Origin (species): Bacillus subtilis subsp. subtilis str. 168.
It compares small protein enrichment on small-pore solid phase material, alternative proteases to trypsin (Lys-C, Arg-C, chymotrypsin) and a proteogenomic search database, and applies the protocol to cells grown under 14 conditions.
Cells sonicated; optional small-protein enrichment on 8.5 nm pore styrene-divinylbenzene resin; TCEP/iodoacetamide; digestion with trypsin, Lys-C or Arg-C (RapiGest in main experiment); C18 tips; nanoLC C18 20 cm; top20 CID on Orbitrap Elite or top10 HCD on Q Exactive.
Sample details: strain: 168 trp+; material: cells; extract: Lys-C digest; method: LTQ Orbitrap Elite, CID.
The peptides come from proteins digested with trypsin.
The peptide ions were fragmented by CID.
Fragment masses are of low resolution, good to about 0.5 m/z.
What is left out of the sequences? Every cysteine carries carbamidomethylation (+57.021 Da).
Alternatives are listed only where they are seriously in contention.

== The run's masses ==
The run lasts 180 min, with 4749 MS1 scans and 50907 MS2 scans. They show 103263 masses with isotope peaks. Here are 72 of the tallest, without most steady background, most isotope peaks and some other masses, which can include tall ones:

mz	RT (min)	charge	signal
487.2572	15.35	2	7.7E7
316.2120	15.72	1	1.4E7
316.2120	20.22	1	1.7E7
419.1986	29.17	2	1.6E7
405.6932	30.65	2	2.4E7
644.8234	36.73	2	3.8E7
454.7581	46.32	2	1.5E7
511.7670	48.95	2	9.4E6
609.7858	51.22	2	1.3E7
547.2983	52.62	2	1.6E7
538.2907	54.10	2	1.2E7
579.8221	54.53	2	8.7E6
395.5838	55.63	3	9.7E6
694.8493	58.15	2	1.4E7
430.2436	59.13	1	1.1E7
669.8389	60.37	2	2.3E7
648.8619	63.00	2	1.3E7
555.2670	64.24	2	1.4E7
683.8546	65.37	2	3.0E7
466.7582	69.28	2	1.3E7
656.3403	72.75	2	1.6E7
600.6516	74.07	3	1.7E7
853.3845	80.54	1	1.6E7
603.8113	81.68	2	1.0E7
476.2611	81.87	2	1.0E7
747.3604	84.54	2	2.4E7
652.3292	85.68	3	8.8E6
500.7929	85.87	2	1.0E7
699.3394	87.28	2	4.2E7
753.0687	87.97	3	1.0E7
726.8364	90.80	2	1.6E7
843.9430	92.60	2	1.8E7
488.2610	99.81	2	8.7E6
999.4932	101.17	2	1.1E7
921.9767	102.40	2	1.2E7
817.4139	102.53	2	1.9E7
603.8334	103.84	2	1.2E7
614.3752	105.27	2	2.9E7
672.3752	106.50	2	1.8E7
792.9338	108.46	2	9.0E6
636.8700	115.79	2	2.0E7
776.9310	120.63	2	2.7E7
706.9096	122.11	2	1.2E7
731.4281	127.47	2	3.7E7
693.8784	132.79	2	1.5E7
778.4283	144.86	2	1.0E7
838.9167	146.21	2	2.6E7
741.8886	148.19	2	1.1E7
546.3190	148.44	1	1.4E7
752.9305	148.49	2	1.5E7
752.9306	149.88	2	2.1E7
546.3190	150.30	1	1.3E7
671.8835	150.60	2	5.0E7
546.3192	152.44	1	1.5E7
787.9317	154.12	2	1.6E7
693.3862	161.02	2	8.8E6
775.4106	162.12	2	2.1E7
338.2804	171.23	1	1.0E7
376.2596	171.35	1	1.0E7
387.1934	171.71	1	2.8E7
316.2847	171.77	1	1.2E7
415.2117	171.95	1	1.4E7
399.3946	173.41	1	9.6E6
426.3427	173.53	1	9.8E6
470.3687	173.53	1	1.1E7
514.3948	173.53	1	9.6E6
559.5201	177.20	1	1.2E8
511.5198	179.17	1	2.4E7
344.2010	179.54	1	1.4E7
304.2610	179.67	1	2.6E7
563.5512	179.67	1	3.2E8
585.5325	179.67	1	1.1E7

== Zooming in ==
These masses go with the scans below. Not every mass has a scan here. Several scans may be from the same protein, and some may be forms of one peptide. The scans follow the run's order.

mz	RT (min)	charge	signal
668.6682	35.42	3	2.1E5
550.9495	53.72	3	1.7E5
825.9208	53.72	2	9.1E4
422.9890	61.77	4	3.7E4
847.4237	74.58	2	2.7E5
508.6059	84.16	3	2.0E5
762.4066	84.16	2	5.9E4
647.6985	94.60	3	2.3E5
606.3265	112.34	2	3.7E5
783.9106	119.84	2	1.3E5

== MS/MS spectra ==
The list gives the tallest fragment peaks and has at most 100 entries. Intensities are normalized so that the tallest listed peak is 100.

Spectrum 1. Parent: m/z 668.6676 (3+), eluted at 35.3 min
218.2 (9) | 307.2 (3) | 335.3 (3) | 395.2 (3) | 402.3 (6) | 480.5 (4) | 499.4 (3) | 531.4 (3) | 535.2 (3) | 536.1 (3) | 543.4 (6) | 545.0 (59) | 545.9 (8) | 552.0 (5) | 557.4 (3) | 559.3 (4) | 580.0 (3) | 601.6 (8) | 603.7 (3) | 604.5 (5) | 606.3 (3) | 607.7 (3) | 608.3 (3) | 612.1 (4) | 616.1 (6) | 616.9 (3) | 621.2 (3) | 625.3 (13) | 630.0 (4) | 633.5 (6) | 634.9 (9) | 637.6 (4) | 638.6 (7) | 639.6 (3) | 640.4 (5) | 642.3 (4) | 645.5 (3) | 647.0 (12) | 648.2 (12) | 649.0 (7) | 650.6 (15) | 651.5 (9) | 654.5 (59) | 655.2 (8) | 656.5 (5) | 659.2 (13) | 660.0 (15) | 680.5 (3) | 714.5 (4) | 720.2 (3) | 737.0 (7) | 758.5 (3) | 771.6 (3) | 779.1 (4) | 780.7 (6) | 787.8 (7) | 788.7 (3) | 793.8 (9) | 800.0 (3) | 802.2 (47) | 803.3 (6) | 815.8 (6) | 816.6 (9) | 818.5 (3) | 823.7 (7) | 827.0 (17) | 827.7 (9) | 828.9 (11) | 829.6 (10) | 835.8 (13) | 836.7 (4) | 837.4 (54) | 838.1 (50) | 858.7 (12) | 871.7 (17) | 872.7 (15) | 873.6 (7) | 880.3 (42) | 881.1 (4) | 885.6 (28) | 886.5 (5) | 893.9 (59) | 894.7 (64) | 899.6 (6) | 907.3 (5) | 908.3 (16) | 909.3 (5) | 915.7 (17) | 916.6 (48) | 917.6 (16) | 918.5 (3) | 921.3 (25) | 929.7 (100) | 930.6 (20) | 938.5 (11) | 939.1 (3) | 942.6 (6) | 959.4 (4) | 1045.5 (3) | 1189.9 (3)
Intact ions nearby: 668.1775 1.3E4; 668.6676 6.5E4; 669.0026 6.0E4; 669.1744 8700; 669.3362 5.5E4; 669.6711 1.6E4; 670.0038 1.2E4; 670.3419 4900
Peak assignments: 218.2 -> y2 +AK | 531.4 -> y5 +EAI | 959.4 -> y9 | 545.0 -> y10^2+ +E | 680.5 -> y13^2+ +AAE | 758.5 -> y14^2+ +R | 835.8 -> y16^2+ +PG | 335.3 -> b3 +[Carbamyl]-GAY | 916.6 -> b9 | 1045.5 -> b10 +E | 601.6 -> b11^2+ +R | 802.2 -> b15^2+ | 837.4 -> b16^2+ +A | 893.9 -> b17^2+ +I | 929.7 -> b18^2+ +A | 307.2 -> a3 | 828.9 -> b16-NH3^2+ or b16-H2O^2+ | 917.6 -> b9 isotope
Candidate sequences:
1) [Carbamyl]-GAYPGRAAEERGQSEAIAK 65%

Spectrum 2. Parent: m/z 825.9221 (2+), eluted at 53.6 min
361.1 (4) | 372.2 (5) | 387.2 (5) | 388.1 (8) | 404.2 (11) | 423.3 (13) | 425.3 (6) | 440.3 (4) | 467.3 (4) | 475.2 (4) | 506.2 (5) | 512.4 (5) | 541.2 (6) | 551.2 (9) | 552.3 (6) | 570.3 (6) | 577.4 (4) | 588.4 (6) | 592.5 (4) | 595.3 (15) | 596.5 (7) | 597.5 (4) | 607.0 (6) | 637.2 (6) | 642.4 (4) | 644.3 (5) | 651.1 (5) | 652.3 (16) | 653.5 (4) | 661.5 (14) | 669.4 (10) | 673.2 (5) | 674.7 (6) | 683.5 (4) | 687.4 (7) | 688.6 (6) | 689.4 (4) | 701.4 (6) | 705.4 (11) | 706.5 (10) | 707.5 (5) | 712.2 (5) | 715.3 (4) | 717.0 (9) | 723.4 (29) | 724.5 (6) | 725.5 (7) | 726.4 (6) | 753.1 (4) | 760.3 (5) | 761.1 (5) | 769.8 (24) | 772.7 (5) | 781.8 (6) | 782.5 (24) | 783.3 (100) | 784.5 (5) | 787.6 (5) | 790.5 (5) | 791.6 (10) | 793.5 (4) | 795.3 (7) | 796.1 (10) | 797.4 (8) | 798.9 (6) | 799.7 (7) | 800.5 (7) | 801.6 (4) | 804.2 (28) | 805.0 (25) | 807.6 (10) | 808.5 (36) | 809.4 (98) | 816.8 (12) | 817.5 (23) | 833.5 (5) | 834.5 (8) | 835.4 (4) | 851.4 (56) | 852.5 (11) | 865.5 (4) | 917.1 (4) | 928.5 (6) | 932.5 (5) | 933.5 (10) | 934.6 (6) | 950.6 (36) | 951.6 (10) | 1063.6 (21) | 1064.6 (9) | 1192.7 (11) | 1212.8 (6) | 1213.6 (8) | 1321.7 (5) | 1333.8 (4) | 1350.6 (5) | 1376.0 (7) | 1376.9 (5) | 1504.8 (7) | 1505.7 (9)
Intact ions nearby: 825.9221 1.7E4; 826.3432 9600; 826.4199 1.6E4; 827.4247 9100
Peak assignments: 595.3 -> y4 | 723.4 -> y5 +Q | 851.4 -> y6 +Q | 950.6 -> y7 +V | 1063.6 -> y8 +L | 1192.7 -> y9 +E | 1321.7 -> y10 +E | 661.5 -> y10^2+ | 701.4 -> b6 | 800.5 -> b7 +V | 928.5 -> b8 +Q | 1212.8 -> b10 +QR | 1504.8 -> b12 +YE | 577.4 -> y4-H2O | 705.4 -> y5-H2O | 833.5 -> y6-H2O | 834.5 -> y6-NH3 | 932.5 -> y7-H2O | 933.5 -> y7-NH3 | 652.3 -> y10-H2O^2+ | 717.0 -> y11-H2O^2+ | 570.3 -> b5-H2O | 782.5 -> b7-H2O | 816.8 -> prec-H2O^2+ | 596.5 -> y4 isotope | 724.5 -> y5 isotope | 801.6 -> b7 isotope | 835.4 -> y6-NH3 isotope | 852.5 -> y6 isotope | 934.6 -> y7-NH3 isotope | 951.6 -> y7 isotope | 1064.6 -> y8 isotope
Candidate sequences:
1) LSEEELVQQRYEK 99%

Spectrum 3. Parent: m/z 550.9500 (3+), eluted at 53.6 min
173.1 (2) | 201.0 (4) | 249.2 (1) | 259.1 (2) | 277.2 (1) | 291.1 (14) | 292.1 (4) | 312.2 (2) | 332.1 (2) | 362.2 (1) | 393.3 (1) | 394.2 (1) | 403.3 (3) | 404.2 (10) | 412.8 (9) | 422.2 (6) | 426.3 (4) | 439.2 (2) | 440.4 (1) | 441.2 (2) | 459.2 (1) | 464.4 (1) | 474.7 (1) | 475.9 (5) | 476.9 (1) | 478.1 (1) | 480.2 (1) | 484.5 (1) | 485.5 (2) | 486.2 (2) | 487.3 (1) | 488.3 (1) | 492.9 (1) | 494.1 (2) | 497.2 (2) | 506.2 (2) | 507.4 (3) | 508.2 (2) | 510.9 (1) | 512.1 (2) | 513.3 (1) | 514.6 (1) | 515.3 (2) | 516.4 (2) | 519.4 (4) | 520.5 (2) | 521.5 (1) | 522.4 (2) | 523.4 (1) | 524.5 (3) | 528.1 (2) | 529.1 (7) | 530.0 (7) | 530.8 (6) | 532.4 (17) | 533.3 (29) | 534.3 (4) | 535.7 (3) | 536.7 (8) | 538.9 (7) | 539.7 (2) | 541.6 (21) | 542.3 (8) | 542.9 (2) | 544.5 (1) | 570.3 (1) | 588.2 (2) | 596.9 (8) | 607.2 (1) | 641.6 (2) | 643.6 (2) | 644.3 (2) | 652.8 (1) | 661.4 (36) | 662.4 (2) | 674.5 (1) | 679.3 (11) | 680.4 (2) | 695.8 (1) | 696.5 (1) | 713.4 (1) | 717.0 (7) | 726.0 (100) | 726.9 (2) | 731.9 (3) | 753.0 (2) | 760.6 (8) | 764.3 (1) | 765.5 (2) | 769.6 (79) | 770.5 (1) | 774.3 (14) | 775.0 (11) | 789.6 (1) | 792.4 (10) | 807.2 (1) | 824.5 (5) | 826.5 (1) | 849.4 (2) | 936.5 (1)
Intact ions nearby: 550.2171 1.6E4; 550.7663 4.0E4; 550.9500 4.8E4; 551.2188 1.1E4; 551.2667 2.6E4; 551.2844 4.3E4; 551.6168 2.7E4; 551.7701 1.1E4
Peak assignments: 439.2 -> y3 +YEK | 426.3 -> y6^2+ +QQR | 475.9 -> y7^2+ +V | 532.4 -> y8^2+ +L | 596.9 -> y9^2+ +E | 661.4 -> y10^2+ +E | 726.0 -> y11^2+ +E | 769.6 -> y12^2+ +S | 201.0 -> b2 +LS | 259.1 -> y2-NH3 | 422.2 -> y3-NH3 | 312.2 -> b3-H2O | 679.3 -> b11-H2O^2+ | 173.1 -> a2
Candidate sequences:
1) LSEEELVQQRYEK 99%

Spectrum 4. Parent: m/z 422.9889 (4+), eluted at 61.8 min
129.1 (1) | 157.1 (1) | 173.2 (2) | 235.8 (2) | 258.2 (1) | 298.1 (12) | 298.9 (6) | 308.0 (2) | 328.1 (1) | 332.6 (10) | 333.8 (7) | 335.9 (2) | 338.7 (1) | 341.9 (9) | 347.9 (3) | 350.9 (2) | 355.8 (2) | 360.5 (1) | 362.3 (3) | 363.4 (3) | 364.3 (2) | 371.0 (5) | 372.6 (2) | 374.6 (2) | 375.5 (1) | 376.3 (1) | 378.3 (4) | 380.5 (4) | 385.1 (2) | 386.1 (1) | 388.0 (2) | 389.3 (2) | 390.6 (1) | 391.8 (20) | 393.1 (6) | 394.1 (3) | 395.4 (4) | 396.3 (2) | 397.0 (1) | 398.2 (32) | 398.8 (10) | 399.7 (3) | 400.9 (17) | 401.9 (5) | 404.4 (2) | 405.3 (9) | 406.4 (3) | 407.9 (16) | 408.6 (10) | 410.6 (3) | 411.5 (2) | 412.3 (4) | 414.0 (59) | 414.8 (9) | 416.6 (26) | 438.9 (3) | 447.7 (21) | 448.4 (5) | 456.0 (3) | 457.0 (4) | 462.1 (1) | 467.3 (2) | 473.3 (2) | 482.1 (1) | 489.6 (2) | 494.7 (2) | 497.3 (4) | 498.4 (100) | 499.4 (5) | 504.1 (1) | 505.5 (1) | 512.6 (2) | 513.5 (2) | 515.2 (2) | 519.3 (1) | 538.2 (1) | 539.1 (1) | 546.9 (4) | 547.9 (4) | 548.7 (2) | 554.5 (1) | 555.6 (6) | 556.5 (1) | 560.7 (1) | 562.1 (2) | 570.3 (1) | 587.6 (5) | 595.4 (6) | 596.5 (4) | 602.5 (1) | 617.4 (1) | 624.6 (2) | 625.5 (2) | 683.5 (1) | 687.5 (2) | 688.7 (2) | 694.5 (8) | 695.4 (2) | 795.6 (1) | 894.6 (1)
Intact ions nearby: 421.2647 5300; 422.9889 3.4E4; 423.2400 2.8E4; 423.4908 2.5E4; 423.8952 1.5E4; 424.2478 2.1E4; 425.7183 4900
Peak assignments: 625.5 -> y5 | 341.9 -> y6^2+ +G | 385.1 -> b3 +[Carbamyl]-FHG | 595.4 -> b5 +LP | 298.1 -> b5^2+ | 694.5 -> b6 +V | 447.7 -> b8^2+ or y8^2+ | 498.4 -> b4 or y9^2+ | 695.4 -> b6 isotope
Candidate sequences:
1) [Carbamyl]-FHGLPVTVIGHQRGK 90%

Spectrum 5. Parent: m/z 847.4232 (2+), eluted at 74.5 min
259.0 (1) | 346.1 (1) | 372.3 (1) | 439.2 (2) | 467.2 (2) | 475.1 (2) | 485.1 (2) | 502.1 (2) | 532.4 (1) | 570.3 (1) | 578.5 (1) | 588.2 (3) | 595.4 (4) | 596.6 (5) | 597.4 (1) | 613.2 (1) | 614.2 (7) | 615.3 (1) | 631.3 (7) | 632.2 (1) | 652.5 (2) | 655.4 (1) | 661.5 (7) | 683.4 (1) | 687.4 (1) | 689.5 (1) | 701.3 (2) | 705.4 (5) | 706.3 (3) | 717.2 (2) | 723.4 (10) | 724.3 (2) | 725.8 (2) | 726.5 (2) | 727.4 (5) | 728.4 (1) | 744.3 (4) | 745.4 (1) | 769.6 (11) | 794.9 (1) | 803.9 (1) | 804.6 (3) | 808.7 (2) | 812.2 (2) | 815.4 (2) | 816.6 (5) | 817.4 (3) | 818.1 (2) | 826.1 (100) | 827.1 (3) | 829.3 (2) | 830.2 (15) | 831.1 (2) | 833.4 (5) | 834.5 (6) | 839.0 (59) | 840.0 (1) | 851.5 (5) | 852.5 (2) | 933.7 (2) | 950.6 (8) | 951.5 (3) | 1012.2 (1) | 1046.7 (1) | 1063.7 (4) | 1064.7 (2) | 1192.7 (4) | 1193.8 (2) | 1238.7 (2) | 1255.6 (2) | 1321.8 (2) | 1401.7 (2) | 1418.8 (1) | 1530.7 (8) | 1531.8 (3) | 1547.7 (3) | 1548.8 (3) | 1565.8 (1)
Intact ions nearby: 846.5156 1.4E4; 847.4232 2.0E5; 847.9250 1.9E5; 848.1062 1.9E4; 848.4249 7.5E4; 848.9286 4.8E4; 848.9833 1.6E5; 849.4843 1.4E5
Compared with scan 2, this peptide measures about 43.00 Da heavier. Shared peaks include that scan's y4, y5, y6, y7, y8, y9 and y10^2+. Moved by the same mass: that scan's b6 to 744.3, b10 to 1255.6, b12 to 1547.7.
Peak assignments: 595.4 -> y4 | 723.4 -> y5 +Q | 851.5 -> y6 +Q | 950.6 -> y7 +V | 1063.7 -> y8 +L | 1192.7 -> y9 +E | 661.5 -> y10^2+ +E | 769.6 -> y12^2+ +SE | 631.3 -> b5 | 744.3 -> b6 +L | 1255.6 -> b10 | 1547.7 -> b12 +YE | 705.4 -> y5-H2O | 833.4 -> y6-H2O | 834.5 -> y6-NH3 | 614.2 -> b5-NH3 | 727.4 -> b6-NH3 | 1530.7 -> b12-NH3 | 615.3 -> b5-NH3 isotope | 632.2 -> b5 isotope | 724.3 -> y5 isotope | 728.4 -> b6-NH3 isotope | 745.4 -> b6 isotope | 852.5 -> y6 isotope | 951.5 -> y7 isotope | 1064.7 -> y8 isotope | 1193.8 -> y9 isotope | 1531.8 -> b12-NH3 isotope | 1548.8 -> b12 isotope
Candidate sequences:
1) [Carbamyl]-LSEEELVQQRYEK 85%

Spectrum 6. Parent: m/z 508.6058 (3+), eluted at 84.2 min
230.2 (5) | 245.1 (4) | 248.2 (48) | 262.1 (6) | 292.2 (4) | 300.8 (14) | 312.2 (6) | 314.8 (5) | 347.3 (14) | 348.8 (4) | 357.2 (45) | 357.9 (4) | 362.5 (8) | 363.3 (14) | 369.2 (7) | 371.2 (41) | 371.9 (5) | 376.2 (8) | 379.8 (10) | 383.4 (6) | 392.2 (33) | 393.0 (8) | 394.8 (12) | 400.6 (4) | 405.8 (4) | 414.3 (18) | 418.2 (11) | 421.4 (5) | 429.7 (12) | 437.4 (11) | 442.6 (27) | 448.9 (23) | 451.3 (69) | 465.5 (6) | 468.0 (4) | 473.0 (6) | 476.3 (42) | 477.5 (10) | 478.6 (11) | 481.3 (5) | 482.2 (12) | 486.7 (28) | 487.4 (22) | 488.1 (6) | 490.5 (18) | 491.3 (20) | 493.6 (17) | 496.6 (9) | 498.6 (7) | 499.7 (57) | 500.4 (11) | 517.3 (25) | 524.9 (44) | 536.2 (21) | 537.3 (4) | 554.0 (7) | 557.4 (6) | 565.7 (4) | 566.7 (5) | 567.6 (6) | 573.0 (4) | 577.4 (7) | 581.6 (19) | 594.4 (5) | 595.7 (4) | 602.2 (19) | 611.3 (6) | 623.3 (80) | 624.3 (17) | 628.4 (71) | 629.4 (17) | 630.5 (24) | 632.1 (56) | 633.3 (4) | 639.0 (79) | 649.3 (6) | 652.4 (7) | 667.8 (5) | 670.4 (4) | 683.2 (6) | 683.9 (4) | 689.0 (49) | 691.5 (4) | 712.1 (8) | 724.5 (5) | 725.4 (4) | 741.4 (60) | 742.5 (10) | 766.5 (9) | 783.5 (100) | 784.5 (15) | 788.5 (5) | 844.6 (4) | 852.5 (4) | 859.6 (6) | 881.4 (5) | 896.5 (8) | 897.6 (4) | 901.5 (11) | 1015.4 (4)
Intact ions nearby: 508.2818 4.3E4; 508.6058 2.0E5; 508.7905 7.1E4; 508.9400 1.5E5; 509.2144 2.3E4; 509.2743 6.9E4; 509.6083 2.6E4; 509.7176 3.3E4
Peak assignments: 248.2 -> y2 +TK | 363.3 -> y3 +D | 476.3 -> y4 +I | 623.3 -> y5 +F | 783.5 -> y6 +C | 392.2 -> y6^2+ | 896.5 -> y7 +I | 448.9 -> y7^2+ | 632.1 -> y10^2+ +RPI | 689.0 -> y11^2+ +N | 262.1 -> b2 +FN | 418.2 -> b3 +R | 628.4 -> b5 +PI | 741.4 -> b6 +I | 371.2 -> b6^2+ | 901.5 -> b7 +C | 451.3 -> b7^2+ | 524.9 -> b8^2+ +F | 581.6 -> b9^2+ +I | 639.0 -> b10^2+ +D | 230.2 -> y2-H2O | 245.1 -> b2-NH3 | 611.3 -> b5-NH3 | 624.3 -> y5 isotope | 629.4 -> b5 isotope | 742.5 -> b6 isotope | 784.5 -> y6 isotope | 897.6 -> y7 isotope
Candidate sequences:
1) FNRPIICFIDTK 99%

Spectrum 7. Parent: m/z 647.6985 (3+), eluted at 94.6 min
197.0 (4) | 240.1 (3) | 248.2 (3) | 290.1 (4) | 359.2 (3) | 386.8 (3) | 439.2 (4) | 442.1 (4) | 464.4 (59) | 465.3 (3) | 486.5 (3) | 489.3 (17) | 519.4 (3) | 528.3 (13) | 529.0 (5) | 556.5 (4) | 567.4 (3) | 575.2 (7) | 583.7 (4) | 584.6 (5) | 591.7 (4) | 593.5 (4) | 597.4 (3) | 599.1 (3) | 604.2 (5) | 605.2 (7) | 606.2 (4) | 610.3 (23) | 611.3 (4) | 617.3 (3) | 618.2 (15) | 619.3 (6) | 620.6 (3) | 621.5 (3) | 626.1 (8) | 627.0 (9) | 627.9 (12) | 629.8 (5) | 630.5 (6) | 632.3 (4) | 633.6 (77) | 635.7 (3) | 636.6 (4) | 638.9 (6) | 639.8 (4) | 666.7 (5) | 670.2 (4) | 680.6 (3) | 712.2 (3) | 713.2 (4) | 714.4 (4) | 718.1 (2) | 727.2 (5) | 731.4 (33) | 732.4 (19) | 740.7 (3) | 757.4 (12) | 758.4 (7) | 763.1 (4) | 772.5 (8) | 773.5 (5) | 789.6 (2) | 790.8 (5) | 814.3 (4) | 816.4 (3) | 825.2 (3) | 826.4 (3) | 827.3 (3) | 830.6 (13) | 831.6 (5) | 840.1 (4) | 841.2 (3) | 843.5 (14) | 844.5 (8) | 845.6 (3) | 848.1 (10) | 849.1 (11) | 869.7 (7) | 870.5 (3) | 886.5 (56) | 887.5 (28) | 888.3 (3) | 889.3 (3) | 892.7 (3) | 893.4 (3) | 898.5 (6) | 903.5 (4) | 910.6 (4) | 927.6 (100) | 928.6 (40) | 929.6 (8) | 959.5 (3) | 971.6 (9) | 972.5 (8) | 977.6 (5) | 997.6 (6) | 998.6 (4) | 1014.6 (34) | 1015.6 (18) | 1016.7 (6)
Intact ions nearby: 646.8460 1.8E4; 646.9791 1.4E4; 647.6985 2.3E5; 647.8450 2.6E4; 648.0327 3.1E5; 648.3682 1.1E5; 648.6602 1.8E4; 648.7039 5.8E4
Peak assignments: 248.2 -> y2 +TK | 489.3 -> y4 +LQ | 618.2 -> y5 +E | 731.4 -> y6 +I | 830.6 -> y7 +V | 927.6 -> y8 +P | 464.4 -> y8^2+ | 528.3 -> y9^2+ +K | 610.3 -> b5 | 757.4 -> b6 +F | 886.5 -> b7 +E | 1014.6 -> b8 +K | 611.3 -> b5 isotope | 619.3 -> y5 isotope | 732.4 -> y6 isotope | 758.4 -> b6 isotope | 831.6 -> y7 isotope | 887.5 -> b7 isotope | 928.6 -> y8 isotope | 1015.6 -> b8 isotope
Candidate sequences:
1) [Carbamyl]-APRLEFEKPVIELQTK 75%

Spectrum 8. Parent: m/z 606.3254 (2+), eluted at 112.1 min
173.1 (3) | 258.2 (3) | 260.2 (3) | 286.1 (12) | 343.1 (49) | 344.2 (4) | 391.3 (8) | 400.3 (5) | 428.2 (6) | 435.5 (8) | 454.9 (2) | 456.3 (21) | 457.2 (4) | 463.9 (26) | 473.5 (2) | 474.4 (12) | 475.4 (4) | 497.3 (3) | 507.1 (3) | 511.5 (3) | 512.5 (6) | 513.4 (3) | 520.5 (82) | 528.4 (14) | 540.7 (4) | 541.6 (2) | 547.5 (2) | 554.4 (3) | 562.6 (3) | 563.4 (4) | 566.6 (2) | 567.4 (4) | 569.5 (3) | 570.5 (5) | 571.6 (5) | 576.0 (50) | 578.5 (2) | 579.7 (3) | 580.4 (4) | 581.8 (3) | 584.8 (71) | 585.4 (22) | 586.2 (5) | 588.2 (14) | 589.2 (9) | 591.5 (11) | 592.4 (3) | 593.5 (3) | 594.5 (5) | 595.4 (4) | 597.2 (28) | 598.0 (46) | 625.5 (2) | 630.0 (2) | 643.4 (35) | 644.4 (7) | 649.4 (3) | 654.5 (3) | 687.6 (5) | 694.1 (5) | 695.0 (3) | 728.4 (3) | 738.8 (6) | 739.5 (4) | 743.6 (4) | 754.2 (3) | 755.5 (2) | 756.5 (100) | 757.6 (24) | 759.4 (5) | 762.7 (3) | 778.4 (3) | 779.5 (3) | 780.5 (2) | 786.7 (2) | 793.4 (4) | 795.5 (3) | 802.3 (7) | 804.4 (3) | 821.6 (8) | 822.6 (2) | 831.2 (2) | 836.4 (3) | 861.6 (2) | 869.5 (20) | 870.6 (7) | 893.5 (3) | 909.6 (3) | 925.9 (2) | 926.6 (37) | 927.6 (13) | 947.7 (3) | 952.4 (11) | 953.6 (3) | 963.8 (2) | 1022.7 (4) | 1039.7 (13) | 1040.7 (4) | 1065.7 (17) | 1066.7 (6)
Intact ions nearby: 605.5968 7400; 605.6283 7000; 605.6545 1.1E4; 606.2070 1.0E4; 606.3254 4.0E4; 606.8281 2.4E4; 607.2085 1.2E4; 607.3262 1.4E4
Peak assignments: 260.2 -> y2 +IK | 391.3 -> y3 +M | 528.4 -> y4 +H | 643.4 -> y5 +D | 756.5 -> y6 +I | 869.5 -> y7 +I | 926.6 -> y8 +G | 463.9 -> y8^2+ | 1039.7 -> y9 +L | 520.5 -> y9^2+ | 173.1 -> b1 +[Carbamyl]-E | 286.1 -> b2 +L | 343.1 -> b3 +G | 456.3 -> b4 +I | 569.5 -> b5 +I | 952.4 -> b8 +DHM | 1065.7 -> b9 +I | 625.5 -> y5-H2O | 909.6 -> y8-NH3 | 258.2 -> a2 | 597.2 -> prec-H2O^2+ | 457.2 -> b4 isotope | 644.4 -> y5 isotope | 757.6 -> y6 isotope | 870.6 -> y7 isotope | 927.6 -> y8 isotope | 953.6 -> b8 isotope | 1040.7 -> y9 isotope | 1066.7 -> b9 isotope
Candidate sequences:
1) [Carbamyl]-ELGIIDHMIK 90%

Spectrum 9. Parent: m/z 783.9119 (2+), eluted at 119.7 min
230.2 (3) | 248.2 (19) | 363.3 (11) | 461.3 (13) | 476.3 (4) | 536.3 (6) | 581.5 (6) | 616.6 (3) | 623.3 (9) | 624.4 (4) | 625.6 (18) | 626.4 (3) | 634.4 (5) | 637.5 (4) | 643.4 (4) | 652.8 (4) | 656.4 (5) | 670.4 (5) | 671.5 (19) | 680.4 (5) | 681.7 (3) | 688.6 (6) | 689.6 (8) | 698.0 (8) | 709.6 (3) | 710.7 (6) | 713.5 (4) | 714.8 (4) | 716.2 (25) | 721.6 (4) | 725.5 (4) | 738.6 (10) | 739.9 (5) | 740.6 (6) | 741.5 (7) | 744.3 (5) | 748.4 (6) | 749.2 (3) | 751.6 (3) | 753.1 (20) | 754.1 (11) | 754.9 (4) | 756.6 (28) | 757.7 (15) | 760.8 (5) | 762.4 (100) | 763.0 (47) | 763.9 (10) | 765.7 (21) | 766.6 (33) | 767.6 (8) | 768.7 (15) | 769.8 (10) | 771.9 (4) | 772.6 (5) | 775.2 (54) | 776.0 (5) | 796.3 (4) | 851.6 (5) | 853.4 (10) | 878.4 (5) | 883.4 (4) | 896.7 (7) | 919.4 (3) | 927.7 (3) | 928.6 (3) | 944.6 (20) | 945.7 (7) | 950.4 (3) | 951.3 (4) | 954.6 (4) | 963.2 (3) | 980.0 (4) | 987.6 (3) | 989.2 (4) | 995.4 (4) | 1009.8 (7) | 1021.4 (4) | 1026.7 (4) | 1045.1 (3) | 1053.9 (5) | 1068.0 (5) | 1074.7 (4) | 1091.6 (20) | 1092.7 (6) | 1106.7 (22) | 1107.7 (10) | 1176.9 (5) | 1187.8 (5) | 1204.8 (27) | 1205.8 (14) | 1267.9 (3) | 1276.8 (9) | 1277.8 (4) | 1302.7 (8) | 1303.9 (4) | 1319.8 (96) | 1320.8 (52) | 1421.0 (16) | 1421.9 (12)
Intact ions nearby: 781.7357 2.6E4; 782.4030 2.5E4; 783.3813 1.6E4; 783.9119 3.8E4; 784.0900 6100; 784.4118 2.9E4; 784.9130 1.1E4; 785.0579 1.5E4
Relative to scan 6, this peptide measures about 43.01 Da heavier. Shared peaks include that scan's y2, y3, y4, y5 and y7. Shifted by that mass: that scan's b3 to 461.3, b5 to 671.5, b7 to 944.6.
Peak assignments: 248.2 -> y2 +TK | 363.3 -> y3 +D | 476.3 -> y4 +I | 623.3 -> y5 +F | 896.7 -> y7 +IC | 1106.7 -> y9 +PI | 461.3 -> b3 +[Carbamyl]-FNR | 671.5 -> b5 +PI | 944.6 -> b7 +IC | 1091.6 -> b8 +F | 1204.8 -> b9 +I | 1319.8 -> b10 +D | 766.6 -> b6-H2O | 1074.7 -> b8-NH3 | 1187.8 -> b9-NH3 | 1302.7 -> b10-NH3 | 643.4 -> a5 | 775.2 -> prec-H2O^2+ | 624.4 -> y5 isotope | 767.6 -> b6-H2O isotope | 945.7 -> b7 isotope | 1092.7 -> b8 isotope | 1107.7 -> y9 isotope | 1205.8 -> b9 isotope | 1303.9 -> b10-NH3 isotope | 1320.8 -> b10 isotope
Candidate sequences:
1) [Carbamyl]-FNRPIICFIDTK 85%

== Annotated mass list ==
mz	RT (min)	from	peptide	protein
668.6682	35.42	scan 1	[Carbamyl]-GAYPGRAAEERGQSEAIAK (uncertain)	accA, if the peptide is right
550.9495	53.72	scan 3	LSEEELVQQRYEK	accA
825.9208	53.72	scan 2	LSEEELVQQRYEK	accA
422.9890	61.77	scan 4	[Carbamyl]-FHGLPVTVIGHQRGK	accA
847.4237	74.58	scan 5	[Carbamyl]-LSEEELVQQRYEK	accA
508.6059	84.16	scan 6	FNRPIICFIDTK	accA
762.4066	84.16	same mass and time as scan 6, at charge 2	FNRPIICFIDTK	accA
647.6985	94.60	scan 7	[Carbamyl]-APRLEFEKPVIELQTK (uncertain)	accA, if the peptide is right
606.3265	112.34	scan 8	[Carbamyl]-ELGIIDHMIK	accA
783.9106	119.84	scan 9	[Carbamyl]-FNRPIICFIDTK	accA

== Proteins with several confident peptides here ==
- Scans 2, 3, 4, 5, 6, 8 and 9: 4 peptides of Acetyl-coenzyme A carboxylase carboxyl transferase subunit alpha (accA, O34847). These scans cover residues 104-118, 149-160, 256-265 and 296-308 of its 325 residues. Scans 1 and 7 may belong here too.